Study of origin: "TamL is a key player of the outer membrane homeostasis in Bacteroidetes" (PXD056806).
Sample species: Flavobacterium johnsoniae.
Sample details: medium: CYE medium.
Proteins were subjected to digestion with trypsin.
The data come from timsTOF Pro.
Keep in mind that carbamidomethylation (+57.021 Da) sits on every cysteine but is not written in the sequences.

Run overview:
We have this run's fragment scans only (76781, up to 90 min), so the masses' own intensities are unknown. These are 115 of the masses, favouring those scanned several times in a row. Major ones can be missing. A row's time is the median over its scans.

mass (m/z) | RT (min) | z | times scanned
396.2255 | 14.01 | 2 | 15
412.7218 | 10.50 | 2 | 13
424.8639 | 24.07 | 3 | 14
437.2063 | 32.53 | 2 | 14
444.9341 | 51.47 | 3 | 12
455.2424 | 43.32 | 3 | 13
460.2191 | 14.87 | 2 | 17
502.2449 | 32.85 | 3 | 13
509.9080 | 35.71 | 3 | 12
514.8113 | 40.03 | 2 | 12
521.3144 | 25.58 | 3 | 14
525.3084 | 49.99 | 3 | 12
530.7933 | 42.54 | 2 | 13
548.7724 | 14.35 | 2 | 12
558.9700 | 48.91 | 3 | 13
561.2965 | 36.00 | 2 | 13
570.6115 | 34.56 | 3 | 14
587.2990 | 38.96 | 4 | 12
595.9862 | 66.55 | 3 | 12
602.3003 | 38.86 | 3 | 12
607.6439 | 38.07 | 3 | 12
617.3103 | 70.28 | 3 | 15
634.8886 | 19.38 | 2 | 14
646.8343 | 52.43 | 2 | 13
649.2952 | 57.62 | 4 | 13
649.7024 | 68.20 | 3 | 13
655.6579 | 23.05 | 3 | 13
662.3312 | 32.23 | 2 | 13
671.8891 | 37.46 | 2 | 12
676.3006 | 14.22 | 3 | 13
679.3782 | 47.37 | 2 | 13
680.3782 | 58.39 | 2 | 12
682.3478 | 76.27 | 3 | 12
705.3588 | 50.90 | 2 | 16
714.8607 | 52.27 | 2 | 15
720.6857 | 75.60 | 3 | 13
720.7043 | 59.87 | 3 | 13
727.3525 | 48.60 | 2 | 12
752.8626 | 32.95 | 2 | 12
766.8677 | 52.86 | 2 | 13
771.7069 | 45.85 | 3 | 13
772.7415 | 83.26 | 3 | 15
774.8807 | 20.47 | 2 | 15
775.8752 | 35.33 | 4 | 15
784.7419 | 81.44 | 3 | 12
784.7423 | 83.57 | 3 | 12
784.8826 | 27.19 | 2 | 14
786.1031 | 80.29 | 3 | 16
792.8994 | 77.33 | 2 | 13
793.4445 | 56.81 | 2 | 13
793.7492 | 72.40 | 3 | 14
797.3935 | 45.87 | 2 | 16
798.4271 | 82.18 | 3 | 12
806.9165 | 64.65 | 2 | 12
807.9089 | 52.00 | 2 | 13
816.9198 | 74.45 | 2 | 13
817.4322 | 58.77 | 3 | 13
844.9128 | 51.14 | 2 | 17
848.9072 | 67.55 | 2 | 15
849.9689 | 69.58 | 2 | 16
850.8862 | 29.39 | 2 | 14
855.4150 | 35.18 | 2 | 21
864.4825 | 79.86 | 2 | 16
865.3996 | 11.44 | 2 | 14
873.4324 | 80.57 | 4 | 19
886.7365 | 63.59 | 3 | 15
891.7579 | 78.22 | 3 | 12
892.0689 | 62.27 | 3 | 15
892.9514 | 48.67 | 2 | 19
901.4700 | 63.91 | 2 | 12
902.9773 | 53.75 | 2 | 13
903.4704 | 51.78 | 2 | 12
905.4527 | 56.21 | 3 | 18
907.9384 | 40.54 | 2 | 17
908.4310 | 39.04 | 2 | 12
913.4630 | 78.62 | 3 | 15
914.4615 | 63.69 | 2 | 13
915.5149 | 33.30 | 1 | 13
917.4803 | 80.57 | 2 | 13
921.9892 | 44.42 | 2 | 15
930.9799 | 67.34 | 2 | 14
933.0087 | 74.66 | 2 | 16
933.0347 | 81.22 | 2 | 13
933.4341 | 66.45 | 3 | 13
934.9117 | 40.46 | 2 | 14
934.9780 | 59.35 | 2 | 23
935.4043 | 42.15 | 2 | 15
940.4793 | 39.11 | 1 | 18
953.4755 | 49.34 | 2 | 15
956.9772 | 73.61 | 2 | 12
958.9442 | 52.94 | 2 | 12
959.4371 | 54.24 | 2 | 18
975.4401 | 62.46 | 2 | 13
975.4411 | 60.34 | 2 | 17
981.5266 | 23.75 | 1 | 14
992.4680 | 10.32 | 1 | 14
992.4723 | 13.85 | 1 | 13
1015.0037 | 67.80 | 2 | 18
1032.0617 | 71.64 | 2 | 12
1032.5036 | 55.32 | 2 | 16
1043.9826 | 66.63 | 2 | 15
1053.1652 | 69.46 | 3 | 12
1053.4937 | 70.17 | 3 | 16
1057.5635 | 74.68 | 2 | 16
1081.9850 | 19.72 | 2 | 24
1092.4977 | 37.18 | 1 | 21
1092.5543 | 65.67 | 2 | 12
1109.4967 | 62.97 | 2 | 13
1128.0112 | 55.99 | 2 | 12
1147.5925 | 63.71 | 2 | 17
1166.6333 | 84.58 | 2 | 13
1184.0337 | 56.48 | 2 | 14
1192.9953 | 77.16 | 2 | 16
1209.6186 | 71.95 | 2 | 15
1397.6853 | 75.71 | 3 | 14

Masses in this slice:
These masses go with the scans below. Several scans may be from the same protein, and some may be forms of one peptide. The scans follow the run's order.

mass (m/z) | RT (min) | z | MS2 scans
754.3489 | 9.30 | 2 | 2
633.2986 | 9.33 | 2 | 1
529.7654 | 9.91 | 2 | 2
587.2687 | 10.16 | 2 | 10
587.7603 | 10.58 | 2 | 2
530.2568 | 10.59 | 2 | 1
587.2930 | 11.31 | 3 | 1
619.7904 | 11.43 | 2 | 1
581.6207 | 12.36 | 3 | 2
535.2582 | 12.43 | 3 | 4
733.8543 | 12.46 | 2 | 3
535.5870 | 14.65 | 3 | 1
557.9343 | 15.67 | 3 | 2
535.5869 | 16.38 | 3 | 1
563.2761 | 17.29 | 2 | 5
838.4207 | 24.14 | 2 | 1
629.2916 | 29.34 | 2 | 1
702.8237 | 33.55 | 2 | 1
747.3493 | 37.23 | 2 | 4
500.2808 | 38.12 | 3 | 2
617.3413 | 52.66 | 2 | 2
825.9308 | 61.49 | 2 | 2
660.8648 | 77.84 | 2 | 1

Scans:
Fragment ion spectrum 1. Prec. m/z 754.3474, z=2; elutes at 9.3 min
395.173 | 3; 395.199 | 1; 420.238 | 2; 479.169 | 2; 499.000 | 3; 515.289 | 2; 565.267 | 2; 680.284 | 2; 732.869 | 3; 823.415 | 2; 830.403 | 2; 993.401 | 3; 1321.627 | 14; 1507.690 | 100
Leading candidate: ADYGRN[Deamidated]NSNATAPR - 0.40; ADYGRNNSN[Deamidated]ATAPR - 0.10; something unlisted - 0.50
Fragment matches (first sequence): 515.29 y(5), 830.40 y(8), 993.40 b(9), 1321.63 y(12), 1507.69 p

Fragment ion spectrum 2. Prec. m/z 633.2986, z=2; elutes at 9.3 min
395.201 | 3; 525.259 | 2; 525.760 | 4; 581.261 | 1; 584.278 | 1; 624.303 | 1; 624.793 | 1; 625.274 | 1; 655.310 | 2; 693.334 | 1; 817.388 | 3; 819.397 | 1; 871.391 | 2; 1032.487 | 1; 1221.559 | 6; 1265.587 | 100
Leading candidate: TDNTPRADYGR - 0.90
Fragment matches: 395.20 y(3), 525.26 y(9)^2, 581.26 y(5), 624.30 p-H2O^2, 624.79 p-NH3^2, 817.39 y(7)-NH3, 871.39 b(8), 1032.49 y(9)-NH3, 1265.59 p

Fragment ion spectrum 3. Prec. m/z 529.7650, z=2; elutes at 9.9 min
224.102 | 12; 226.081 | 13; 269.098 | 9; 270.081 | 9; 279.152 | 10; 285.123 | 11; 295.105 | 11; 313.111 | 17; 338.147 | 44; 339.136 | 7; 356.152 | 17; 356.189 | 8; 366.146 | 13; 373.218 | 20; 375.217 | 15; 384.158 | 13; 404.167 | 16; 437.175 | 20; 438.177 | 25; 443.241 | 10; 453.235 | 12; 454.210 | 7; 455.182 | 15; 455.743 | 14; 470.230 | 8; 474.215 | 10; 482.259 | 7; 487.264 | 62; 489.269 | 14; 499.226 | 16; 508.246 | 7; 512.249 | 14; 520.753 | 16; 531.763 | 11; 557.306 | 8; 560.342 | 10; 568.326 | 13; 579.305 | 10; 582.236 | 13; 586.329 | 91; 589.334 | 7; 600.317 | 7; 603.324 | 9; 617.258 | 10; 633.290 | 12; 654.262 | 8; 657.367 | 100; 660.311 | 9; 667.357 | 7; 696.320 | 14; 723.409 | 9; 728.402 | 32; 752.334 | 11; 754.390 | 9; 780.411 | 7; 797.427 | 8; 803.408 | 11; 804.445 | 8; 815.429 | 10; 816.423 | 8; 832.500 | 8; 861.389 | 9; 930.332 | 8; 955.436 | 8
Leading candidate: ENSAAVNTPR - 0.99
Fragment matches: 226.08 b(2)-H2O, 313.11 b(3)-H2O, 356.19 y(3)-NH3, 373.22 y(3), 455.18 b(5)-H2O, 470.23 y(4)-NH3, 487.26 y(4), 520.75 p-H2O^2, 586.33 y(5), 657.37 y(6), 728.40 y(7), 797.43 y(8)-H2O, 815.43 y(8)

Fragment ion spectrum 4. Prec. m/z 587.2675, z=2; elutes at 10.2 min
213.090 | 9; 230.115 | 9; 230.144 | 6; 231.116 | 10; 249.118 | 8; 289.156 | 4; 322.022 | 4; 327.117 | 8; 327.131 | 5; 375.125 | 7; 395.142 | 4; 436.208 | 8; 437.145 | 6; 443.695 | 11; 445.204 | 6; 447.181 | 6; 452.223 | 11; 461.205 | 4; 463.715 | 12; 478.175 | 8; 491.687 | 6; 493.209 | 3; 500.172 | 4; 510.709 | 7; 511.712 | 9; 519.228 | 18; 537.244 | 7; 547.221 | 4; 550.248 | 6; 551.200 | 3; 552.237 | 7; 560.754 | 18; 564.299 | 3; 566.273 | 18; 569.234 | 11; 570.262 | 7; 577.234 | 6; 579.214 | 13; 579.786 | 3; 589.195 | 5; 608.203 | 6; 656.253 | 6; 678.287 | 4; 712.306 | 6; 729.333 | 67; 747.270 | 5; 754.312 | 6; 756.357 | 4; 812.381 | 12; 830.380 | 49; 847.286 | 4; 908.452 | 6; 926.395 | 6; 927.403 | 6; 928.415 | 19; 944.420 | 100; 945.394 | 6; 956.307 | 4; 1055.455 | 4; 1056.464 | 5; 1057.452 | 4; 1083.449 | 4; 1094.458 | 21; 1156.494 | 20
Leading candidate: TQNTYNYNR - 0.99
Fragment matches: 213.09 b(2)-NH3, 230.12 b(2), 289.16 y(2), 327.13 b(3)-NH3, 445.20 b(4), 452.22 y(3), 463.72 y(7)-H2O^2, 566.27 y(4), 712.31 y(5)-NH3, 729.33 y(5), 812.38 y(6)-H2O, 830.38 y(6), 926.40 y(7)-H2O, 927.40 y(7)-NH3, 944.42 y(7), 1055.46 y(8)-NH3, 1056.46 y(8)-NH3 isotope

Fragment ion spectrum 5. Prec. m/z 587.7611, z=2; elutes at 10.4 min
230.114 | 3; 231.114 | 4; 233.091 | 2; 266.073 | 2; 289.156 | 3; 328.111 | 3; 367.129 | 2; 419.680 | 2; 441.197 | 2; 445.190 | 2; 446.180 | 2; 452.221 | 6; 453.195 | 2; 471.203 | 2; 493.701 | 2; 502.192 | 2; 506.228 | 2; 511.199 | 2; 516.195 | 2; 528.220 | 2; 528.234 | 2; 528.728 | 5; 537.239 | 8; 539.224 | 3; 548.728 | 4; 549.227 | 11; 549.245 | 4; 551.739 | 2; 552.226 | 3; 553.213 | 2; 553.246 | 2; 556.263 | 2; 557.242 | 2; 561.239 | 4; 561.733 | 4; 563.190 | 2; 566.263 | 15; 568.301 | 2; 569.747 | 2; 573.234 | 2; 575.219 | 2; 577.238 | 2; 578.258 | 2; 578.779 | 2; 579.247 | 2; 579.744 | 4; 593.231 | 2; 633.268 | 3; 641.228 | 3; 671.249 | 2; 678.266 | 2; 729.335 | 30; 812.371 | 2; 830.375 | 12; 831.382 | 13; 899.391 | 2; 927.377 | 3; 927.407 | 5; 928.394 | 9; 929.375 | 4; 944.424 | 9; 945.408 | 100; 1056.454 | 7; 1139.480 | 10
Against scan 4, the neutral mass is about 0.99 Da heavier. Recurring here: scan 4's b(2), y(2), y(3), y(4), y(5) and y(6). Shifted by that mass: scan 4's b(4) to 446.18, y(7) to 945.41.
Leading candidate: TQN[Deamidated]TYNYNR - 0.98
Fragment matches: 230.11 b(2), 289.16 y(2), 328.11 b(3)-NH3, 446.18 b(4), 452.22 y(3), 528.23 y(8)-H2O^2, 528.73 y(8)-NH3^2, 537.24 y(8)^2, 549.25 y(4)-NH3, 566.26 y(4), 579.25 p-NH3^2, 729.34 y(5), 812.37 y(6)-H2O, 830.38 y(6), 831.38 y(6) isotope, 927.41 y(7)-H2O, 928.39 y(7)-NH3, 945.41 y(7), 1056.45 y(8)-NH3

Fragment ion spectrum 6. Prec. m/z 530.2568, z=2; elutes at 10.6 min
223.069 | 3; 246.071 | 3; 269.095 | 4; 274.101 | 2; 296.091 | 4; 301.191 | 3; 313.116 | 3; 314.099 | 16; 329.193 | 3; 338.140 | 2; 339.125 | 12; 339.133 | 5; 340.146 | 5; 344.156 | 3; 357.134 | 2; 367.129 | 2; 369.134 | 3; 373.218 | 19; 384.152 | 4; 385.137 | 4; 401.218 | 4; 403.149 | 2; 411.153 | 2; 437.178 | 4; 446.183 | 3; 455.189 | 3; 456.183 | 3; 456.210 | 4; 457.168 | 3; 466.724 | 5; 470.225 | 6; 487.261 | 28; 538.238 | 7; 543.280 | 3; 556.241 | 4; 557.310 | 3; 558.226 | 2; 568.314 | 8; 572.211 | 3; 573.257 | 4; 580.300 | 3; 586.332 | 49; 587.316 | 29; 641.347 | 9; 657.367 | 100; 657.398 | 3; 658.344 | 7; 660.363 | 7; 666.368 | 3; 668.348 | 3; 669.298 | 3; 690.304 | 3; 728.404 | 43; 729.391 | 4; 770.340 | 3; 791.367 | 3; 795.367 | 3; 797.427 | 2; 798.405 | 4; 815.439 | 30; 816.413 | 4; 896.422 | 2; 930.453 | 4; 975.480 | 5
Compared with scan 3, the neutral mass is about 0.98 Da heavier. Shared peaks include that scan's y(3), y(4), y(5), y(6), y(7) and y(8).
Leading candidate: EN[Deamidated]SAAVNTPR - 0.98
Fragment matches: 314.10 b(3)-H2O, 329.19 y(6)^2, 373.22 y(3), 385.14 b(4)-H2O, 403.15 b(4), 487.26 y(4), 568.31 y(5)-H2O, 573.26 b(6), 586.33 y(5), 657.37 y(6), 728.40 y(7), 770.34 b(8)-H2O, 797.43 y(8)-H2O, 798.41 y(8)-NH3, 815.44 y(8), 930.45 y(9)

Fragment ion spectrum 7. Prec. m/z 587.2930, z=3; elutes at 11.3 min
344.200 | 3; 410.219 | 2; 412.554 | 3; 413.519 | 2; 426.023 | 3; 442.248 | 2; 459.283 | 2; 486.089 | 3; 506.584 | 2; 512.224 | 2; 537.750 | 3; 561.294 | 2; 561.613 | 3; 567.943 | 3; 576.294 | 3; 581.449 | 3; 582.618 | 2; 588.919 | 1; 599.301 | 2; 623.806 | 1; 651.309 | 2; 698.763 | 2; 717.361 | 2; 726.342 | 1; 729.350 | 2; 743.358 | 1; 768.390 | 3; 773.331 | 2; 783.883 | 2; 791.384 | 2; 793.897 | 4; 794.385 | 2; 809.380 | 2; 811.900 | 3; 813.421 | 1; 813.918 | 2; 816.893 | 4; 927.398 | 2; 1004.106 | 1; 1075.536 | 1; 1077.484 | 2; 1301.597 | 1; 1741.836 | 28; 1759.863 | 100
Leading candidate: HSNVSNRYDLDQRR - 0.90
Fragment matches: 344.20 y(5)^2, 442.25 y(3)-NH3, 459.28 y(3), 561.29 y(8)^2, 651.31 b(11)^2, 768.39 y(12)^2, 811.90 y(13)^2, 1301.60 b(11), 1759.86 p

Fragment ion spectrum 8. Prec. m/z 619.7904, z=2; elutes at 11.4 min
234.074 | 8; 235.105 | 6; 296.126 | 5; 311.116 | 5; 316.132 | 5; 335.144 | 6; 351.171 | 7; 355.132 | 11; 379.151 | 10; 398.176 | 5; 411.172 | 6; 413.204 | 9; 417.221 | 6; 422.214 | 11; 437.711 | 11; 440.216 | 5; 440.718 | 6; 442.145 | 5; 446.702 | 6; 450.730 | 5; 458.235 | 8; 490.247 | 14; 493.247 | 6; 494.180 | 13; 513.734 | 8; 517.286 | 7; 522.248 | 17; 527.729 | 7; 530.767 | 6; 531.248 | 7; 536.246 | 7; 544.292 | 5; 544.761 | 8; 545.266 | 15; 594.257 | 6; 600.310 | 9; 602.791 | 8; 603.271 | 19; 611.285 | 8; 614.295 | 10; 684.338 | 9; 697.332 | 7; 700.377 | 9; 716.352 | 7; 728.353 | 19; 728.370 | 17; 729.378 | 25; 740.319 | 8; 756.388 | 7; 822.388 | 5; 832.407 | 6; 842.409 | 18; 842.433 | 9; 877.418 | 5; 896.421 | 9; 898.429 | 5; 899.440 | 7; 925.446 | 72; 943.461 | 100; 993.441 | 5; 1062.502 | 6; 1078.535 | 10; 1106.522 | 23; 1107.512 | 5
Leading candidate: DLNRTQNTYN - 0.99
Fragment matches: 296.13 y(2), 494.18 y(4)-NH3, 544.76 b(9)-H2O^2, 600.31 b(5), 611.29 p-NH3^2, 700.38 a(6), 728.37 b(6), 740.32 y(6), 842.41 b(7), 896.42 y(7), 925.45 b(8)-H2O, 943.46 b(8), 993.44 y(8)-NH3, 1106.52 b(9)

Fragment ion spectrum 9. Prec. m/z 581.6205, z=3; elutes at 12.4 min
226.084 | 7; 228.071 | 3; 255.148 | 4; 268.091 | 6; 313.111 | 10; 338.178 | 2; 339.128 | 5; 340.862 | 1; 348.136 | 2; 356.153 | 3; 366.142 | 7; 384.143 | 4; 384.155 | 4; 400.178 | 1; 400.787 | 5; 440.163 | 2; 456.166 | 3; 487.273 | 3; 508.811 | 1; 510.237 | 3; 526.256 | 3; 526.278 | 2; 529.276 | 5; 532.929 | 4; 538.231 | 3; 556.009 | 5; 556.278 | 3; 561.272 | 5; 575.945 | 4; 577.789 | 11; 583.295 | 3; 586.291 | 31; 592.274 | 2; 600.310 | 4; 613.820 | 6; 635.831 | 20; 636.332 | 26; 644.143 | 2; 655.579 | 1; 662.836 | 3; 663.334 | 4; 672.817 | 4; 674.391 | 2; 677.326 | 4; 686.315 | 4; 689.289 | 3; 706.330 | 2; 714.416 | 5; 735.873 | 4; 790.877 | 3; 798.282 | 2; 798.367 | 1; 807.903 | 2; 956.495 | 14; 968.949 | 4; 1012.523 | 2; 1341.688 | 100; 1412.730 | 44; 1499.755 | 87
Compared with scan 3, this peptide measures about 684.32 Da heavier. Shifted by that mass: scan 3's y(6) to 1341.69 (y(12) here), y(7) to 1412.73 (y(13) here), y(8) to 1499.76 (y(14) here).
Leading candidate: ENSAAVNTPRTDNTPR - 0.90
Fragment matches: 226.08 b(2)-H2O, 255.15 y(2)-NH3, 313.11 b(3)-H2O, 384.16 b(4)-H2O, 529.28 y(9)^2, 575.95 p-NH3^3, 577.79 y(10)-NH3^2, 586.29 y(10)^2, 635.83 y(11)^2, 636.33 y(11)^2 isotope, 662.84 y(12)-NH3^2, 663.33 y(12)-NH3^2 isotope, 686.32 b(7), 956.50 y(8), 1341.69 y(12), 1412.73 y(13), 1499.76 y(14)

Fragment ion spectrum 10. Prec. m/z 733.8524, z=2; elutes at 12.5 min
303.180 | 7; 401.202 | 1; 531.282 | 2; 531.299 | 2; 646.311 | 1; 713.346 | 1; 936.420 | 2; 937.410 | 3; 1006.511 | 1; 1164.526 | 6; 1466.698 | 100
Leading candidate: SNVSNRYDLDQR - 0.90
Fragment matches: 303.18 y(2), 531.28 y(4), 646.31 y(5), 936.42 b(8), 1164.53 b(10), 1466.70 p

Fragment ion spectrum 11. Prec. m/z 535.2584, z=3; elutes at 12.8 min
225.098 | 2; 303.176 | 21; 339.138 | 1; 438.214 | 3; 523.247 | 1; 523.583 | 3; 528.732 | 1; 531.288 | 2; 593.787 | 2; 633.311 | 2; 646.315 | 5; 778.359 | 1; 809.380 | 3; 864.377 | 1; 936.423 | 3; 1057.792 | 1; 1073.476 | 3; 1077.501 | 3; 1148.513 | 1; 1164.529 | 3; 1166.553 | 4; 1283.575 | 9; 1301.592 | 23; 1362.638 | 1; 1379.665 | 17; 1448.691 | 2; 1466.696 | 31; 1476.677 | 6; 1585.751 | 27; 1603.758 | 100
Relative to scan 10, this peptide measures about 137.06 Da heavier. Recurring here: that scan's y(2), y(4) and y(5). Moved by the same mass: scan 10's b(8) to 1073.48 (b(9) here), b(10) to 1301.59 (b(11) here).
Leading candidate: HSNVSNRYDLDQR - 0.99
Fragment matches: 225.10 b(2), 303.18 y(2), 339.14 b(3), 438.21 b(4), 528.73 b(9)-NH3^2, 531.29 y(4), 593.79 b(10)^2, 633.31 y(10)^2, 646.32 y(5), 778.36 b(7)-NH3, 809.38 y(6), 1073.48 b(9), 1166.55 y(9), 1283.58 b(11)-H2O, 1301.59 b(11), 1362.64 y(11)-NH3, 1379.67 y(11), 1448.69 y(12)-H2O, 1466.70 y(12), 1603.76 p

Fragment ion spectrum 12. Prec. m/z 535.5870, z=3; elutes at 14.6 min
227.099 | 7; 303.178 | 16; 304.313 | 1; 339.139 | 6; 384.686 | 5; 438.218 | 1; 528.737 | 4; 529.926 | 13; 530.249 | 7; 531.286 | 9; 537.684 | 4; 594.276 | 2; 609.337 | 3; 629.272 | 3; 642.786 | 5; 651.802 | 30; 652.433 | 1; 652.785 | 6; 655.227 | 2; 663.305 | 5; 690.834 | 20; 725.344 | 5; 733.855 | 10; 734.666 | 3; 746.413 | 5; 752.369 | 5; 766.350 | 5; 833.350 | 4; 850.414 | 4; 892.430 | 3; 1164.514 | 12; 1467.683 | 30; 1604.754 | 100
Relative to scan 11, this peptide measures about 0.99 Da heavier. Recurring here: that scan's b(3), b(4), y(2) and y(4). Shifted by that mass, divided by the ion's charge: scan 11's b(10)^2 to 594.28, y(12) to 1467.68.
Leading candidate: HSNVSN[Deamidated]RYDLDQR - 0.90
Fragment matches: 303.18 y(2), 339.14 b(3), 438.22 b(4), 528.74 b(9)-H2O^2, 531.29 y(4), 594.28 b(10)^2, 642.79 b(11)-H2O^2, 651.80 b(11)^2, 690.83 y(11)^2, 725.34 y(12)-H2O^2, 1467.68 y(12)

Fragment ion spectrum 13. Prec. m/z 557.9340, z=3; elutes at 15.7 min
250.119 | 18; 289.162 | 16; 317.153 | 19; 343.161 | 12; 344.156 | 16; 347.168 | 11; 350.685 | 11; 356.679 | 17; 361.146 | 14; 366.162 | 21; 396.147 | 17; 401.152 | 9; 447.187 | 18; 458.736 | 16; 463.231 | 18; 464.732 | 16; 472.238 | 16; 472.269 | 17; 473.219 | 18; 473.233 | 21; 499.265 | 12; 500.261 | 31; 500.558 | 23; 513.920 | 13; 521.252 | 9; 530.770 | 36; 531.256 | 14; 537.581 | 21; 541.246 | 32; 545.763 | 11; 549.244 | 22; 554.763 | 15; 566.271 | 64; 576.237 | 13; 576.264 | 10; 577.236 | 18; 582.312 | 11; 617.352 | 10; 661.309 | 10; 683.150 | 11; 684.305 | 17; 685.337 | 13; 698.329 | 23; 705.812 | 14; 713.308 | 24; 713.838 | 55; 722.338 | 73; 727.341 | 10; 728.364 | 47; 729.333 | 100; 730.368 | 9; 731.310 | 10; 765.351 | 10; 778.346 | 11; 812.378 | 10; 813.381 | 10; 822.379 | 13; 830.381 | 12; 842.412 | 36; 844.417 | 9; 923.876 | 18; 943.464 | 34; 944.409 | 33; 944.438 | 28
Against scan 8, this peptide measures about 433.21 Da heavier. The peaks in common include scan 8's b(6), b(7) and b(8). Moved by the same mass: that scan's y(2) to 729.33 (y(5) here).
Leading candidate: DLNRTQNTYNYNR - 0.99
Fragment matches: 289.16 y(2), 343.16 b(3), 344.16 internal TQN, 463.23 b(8)-H2O^2, 472.24 b(8)^2, 499.27 b(4), 500.26 internal NRTQ, 549.24 y(4)-NH3, 566.27 y(4), 713.84 y(11)-NH3^2, 722.34 y(11)^2, 728.36 b(6), 729.33 y(5), 812.38 y(6)-H2O, 813.38 y(6)-H2O isotope, 830.38 y(6), 842.41 b(7), 943.46 b(8), 944.41 y(7)

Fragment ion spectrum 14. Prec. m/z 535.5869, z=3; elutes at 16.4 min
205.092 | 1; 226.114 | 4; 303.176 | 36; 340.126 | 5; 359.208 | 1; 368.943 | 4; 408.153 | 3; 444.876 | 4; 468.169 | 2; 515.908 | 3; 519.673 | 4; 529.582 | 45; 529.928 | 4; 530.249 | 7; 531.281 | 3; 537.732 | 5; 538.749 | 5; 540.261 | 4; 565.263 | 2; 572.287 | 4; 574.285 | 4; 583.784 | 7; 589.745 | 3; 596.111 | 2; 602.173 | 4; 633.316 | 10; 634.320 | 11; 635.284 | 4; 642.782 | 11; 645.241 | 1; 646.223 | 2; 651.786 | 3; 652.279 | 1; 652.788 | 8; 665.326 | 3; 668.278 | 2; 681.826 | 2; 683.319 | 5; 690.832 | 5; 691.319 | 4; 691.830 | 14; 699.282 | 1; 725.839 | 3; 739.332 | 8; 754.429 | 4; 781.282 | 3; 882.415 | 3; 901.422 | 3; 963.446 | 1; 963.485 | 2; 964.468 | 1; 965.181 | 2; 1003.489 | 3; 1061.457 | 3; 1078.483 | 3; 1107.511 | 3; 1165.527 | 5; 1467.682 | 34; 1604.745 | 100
The same precursor as scan 12, but 2 min later. A modification may sit on another residue here, which would move the fragments between the two sites. Shared peaks include that scan's b(11)^2, y(2), y(4), y(11)^2 and y(12).
Leading candidate: HSN[Deamidated]VSNRYDLDQR - 0.99
Fragment matches: 303.18 y(2), 340.13 b(3), 529.58 p-H2O^3, 531.28 y(4), 537.73 b(9)^2, 540.26 y(8)^2, 583.78 y(9)^2, 633.32 y(10)^2, 642.78 b(11)-H2O^2, 651.79 b(11)^2, 681.83 y(11)-H2O^2, 690.83 y(11)^2, 725.84 y(12)-NH3^2, 1467.68 y(12), 1604.75 p

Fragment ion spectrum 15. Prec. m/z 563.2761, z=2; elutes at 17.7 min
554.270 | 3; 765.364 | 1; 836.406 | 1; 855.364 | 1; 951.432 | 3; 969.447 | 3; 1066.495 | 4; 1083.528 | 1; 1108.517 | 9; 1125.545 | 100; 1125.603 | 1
Leading candidate: RPNYSFADR - 0.90
Fragment matches: 554.27 p-H2O^2, 765.36 b(6), 836.41 b(7), 855.36 y(7)-NH3, 951.43 b(8), 969.45 y(8), 1125.55 p

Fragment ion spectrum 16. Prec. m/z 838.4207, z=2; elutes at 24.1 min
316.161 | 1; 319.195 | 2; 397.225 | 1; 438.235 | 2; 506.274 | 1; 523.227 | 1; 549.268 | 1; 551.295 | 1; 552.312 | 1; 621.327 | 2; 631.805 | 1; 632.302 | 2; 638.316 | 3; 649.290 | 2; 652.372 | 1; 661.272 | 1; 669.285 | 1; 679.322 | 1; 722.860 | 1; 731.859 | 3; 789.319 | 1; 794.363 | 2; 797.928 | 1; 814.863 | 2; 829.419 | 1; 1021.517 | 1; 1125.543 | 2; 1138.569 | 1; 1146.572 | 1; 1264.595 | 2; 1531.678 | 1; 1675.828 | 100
Leading candidate: VNSIHSQEELGYTAK - 0.90
Fragment matches: 319.20 y(3), 551.30 b(5), 631.81 y(11)^2, 632.30 y(11)^2 isotope, 638.32 b(6), 652.37 y(6), 679.32 b(12)^2, 722.86 y(13)-H2O^2, 731.86 y(13)^2, 829.42 p-H2O^2, 1125.54 y(10), 1675.83 p

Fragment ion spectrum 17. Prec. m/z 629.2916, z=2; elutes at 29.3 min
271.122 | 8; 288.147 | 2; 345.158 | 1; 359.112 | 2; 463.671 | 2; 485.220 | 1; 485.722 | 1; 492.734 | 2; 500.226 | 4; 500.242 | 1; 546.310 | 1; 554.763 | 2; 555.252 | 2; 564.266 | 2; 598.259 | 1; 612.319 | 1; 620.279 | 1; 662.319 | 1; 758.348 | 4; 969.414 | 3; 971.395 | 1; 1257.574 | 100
Leading candidate: MRPN[Deamidated]YSFADR - 0.25; MRPNYSFADR via the M+1 peak - 0.05; something unlisted - 0.70
Fragment matches (first sequence): 271.12 b(2)-NH3, 288.15 b(2), 485.72 y(8)^2, 500.23 b(4), 554.76 y(9)-H2O^2, 555.25 y(9)-NH3^2, 620.28 p-H2O^2, 758.35 y(6), 1257.57 p

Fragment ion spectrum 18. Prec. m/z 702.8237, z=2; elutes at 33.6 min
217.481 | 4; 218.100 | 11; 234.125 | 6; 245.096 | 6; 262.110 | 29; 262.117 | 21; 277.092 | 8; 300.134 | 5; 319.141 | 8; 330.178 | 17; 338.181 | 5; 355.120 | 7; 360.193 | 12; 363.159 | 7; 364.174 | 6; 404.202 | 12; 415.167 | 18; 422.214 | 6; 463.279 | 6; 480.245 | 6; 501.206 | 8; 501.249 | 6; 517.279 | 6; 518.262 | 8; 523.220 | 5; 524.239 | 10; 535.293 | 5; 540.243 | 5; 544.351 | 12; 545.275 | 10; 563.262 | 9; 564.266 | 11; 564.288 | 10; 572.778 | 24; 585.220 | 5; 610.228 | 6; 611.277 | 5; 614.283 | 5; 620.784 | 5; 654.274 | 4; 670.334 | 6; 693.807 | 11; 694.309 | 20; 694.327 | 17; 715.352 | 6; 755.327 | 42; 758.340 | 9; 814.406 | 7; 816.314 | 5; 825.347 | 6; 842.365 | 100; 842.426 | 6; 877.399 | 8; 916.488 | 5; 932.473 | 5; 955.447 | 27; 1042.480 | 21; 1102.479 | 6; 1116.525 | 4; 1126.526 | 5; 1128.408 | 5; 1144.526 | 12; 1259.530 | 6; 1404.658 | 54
Leading candidate: FNTSISTNDSYR - 0.99
Fragment matches: 234.13 a(2), 245.10 b(2)-NH3, 262.12 b(2), 338.18 y(2), 363.16 b(3), 523.22 y(4)-NH3, 540.24 y(4), 545.28 b(5)-H2O, 563.26 y(10)-H2O^2, 620.78 y(11)-NH3^2, 654.27 y(5), 693.81 p-H2O^2, 694.31 p-NH3^2, 755.33 y(6), 825.35 y(7)-NH3, 842.37 y(7), 955.45 y(8), 1042.48 y(9)

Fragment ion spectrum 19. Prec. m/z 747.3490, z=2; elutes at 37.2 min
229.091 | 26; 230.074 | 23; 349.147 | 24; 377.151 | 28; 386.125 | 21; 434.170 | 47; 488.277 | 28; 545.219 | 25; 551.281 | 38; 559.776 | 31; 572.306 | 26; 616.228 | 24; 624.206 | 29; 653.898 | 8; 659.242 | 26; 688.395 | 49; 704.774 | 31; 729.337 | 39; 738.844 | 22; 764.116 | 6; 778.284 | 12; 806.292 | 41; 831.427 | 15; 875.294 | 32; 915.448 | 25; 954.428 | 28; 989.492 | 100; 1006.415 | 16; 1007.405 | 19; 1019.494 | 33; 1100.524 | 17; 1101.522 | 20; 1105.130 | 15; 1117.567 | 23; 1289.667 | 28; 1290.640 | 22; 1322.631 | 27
Leading candidate: GDGFQGDEVTNNIK - 0.90
Fragment matches: 229.09 internal NN, 230.07 b(3), 349.15 a(4), 377.15 b(4), 488.28 y(4), 572.31 y(5)-NH3, 659.24 b(7)-H2O, 688.40 y(6), 738.84 p-NH3^2, 806.29 b(8), 915.45 y(8)-NH3, 989.49 y(9), 1006.42 b(10), 1100.52 y(10)-NH3, 1101.52 y(10)-NH3 isotope, 1117.57 y(10)

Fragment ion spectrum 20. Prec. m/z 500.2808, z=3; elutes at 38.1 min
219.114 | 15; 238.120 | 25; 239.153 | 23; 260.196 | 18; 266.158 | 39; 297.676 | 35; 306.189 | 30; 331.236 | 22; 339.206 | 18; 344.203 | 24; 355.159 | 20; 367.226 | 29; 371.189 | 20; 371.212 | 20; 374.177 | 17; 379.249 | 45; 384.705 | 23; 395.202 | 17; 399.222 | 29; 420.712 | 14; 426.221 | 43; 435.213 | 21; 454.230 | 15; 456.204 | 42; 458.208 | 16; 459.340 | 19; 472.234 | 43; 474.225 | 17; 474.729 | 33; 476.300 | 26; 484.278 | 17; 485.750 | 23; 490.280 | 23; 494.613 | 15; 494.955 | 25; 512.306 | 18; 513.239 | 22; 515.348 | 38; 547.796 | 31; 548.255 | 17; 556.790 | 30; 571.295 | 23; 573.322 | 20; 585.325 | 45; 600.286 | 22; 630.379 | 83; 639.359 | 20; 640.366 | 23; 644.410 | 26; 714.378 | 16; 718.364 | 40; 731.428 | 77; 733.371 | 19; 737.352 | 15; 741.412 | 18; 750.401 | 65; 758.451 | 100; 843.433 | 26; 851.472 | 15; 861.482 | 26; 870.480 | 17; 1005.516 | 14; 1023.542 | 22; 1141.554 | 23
Leading candidate: HKLPYETDGVVIK - 0.99
Fragment matches: 260.20 y(2), 266.16 b(2), 371.19 internal DGVV, 379.25 b(3), 384.71 b(6)^2, 426.22 b(7)-H2O^2, 476.30 b(4), 494.61 p-NH3^3, 515.35 y(5), 630.38 y(6), 639.36 b(5), 731.43 y(7), 750.40 b(6)-H2O, 843.43 y(8)-NH3, 1005.52 y(9)-H2O, 1023.54 y(9)

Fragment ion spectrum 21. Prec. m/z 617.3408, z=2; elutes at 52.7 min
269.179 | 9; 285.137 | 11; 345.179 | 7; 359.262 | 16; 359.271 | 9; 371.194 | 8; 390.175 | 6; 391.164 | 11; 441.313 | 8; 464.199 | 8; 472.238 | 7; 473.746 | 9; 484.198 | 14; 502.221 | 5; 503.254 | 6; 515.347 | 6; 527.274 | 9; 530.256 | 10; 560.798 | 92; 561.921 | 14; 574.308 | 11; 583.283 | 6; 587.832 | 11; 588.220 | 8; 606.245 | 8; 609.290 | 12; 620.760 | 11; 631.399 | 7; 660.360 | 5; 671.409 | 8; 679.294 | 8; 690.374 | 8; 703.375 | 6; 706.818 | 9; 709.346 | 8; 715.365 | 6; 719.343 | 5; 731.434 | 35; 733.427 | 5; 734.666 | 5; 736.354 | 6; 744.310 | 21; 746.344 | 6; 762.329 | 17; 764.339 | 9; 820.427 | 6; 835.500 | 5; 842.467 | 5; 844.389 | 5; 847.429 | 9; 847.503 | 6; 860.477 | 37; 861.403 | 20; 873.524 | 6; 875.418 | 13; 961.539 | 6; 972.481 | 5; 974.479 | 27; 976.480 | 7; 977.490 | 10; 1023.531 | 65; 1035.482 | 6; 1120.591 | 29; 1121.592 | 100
Compared with scan 20, this peptide measures about 265.15 Da lighter. Recurring here: that scan's y(5), y(7) and y(9).
Leading candidate: LPYETDGVVIK - 0.99
Fragment matches: 359.26 y(3), 371.19 internal DGVV, 441.31 y(4)-NH3, 503.25 b(4), 515.35 y(5), 560.80 y(10)^2, 606.25 internal PYETD, 731.43 y(7), 842.47 y(8)-H2O, 860.48 y(8), 875.42 b(8), 974.48 b(9), 1023.53 y(9), 1120.59 y(10)

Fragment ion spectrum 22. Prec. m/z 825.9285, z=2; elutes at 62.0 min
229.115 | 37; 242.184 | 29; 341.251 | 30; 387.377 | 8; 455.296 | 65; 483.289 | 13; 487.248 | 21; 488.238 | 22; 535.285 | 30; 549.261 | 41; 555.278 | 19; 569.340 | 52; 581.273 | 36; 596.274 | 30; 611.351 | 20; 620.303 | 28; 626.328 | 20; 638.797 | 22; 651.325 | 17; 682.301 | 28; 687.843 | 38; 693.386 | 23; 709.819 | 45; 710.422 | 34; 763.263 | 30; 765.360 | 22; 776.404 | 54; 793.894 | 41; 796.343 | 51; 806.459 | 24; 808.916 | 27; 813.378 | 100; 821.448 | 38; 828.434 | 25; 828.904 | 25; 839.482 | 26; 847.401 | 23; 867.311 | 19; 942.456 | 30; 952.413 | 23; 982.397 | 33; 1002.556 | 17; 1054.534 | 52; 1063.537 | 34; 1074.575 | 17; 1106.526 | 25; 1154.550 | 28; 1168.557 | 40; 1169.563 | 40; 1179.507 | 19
Leading candidate: VLGNVNLQYTCELK - 0.90
Fragment matches: 242.18 a(3), 455.30 a(5), 483.29 b(5), 549.26 y(4), 693.39 b(7)-NH3, 710.42 b(7), 776.40 y(13)^2, 796.34 y(6)-NH3, 813.38 y(6), 821.45 b(8)-NH3, 1054.53 y(8), 1168.56 y(9), 1169.56 y(9) isotope

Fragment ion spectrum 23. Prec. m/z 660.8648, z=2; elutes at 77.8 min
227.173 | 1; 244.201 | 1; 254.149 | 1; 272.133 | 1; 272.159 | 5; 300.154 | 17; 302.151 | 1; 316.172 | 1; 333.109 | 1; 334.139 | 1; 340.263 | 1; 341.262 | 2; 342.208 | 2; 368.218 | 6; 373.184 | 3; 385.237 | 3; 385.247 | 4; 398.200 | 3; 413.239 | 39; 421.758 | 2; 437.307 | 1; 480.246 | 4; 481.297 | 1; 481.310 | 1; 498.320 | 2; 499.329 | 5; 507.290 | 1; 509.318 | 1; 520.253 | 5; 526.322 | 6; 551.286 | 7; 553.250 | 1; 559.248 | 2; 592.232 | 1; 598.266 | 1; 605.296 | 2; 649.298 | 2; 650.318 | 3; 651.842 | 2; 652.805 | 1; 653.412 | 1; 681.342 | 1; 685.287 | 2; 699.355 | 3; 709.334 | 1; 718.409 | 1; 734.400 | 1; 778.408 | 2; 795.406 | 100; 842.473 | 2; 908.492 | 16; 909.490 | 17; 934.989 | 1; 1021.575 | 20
Leading candidate: GEIILPFAGFEK - 0.90
Fragment matches: 272.16 a(3), 300.15 b(3), 334.14 internal GFE, 385.25 a(4), 398.20 y(7)^2, 413.24 b(4), 480.25 y(4), 520.25 internal PFAGF, 526.32 b(5), 551.29 y(5), 649.30 internal PFAGFE, 795.41 y(7), 908.49 y(8), 909.49 y(8) isotope, 1021.58 y(9)

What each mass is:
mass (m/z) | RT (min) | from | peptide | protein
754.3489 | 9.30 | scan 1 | ADYGRN[Deamidated]NSNATAPR (only a guess) | Hypothetical lipoprotein (A5FAI4), if the peptide is right
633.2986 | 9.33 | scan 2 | TDNTPRADYGR | Hypothetical lipoprotein (A5FAI4)
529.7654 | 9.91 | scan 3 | ENSAAVNTPR | Hypothetical lipoprotein (A5FAI4)
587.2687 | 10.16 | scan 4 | TQNTYNYNR | Hypothetical lipoprotein (A5FAI4)
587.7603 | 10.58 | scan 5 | TQN[Deamidated]TYNYNR | Hypothetical lipoprotein (A5FAI4)
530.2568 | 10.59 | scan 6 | EN[Deamidated]SAAVNTPR | Hypothetical lipoprotein (A5FAI4)
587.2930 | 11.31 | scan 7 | HSNVSNRYDLDQRR | Hypothetical lipoprotein (A5FAI4)
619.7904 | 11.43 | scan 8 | DLNRTQNTYN | Hypothetical lipoprotein (A5FAI4)
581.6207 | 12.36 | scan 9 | ENSAAVNTPRTDNTPR | Hypothetical lipoprotein (A5FAI4)
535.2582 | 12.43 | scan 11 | HSNVSNRYDLDQR | Hypothetical lipoprotein (A5FAI4)
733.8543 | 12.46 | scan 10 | SNVSNRYDLDQR | Hypothetical lipoprotein (A5FAI4)
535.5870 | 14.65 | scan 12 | HSNVSN[Deamidated]RYDLDQR | Hypothetical lipoprotein (A5FAI4)
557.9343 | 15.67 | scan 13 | DLNRTQNTYNYNR | Hypothetical lipoprotein (A5FAI4)
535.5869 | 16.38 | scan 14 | HSN[Deamidated]VSNRYDLDQR | Hypothetical lipoprotein (A5FAI4)
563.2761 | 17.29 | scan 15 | RPNYSFADR | Hypothetical lipoprotein (A5FAI4)
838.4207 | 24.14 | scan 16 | VNSIHSQEELGYTAK | ligA
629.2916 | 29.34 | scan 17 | MRPN[Deamidated]YSFADR (only a guess) | Hypothetical lipoprotein (A5FAI4), if the peptide is right
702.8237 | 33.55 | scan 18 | FNTSISTNDSYR | Sporulation domain protein (A5FJF0)
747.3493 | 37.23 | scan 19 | GDGFQGDEVTNNIK | ligA
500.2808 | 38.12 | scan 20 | HKLPYETDGVVIK | ligA
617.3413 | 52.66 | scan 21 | LPYETDGVVIK | ligA
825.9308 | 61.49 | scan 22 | VLGNVNLQYTCELK | ligA
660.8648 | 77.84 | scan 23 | GEIILPFAGFEK | ligA

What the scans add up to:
- Scans 2, 3, 4, 5, 6, 7, 8, 9, 10, 11, 12, 13, 14 and 15: 10 peptides of Hypothetical lipoprotein (Fjoh_4779, A5FAI4). These scans cover residues 224-246, 251-263 and 297-317 of its 425 residues. Scans 1 and 17 may belong here too.
- Scans 16, 19, 20, 21, 22 and 23: 6 peptides of DNA ligase (ligA, A5FE87). These scans cover residues 100-113, 135-148, 169-180 and 273-300 of its 668 residues.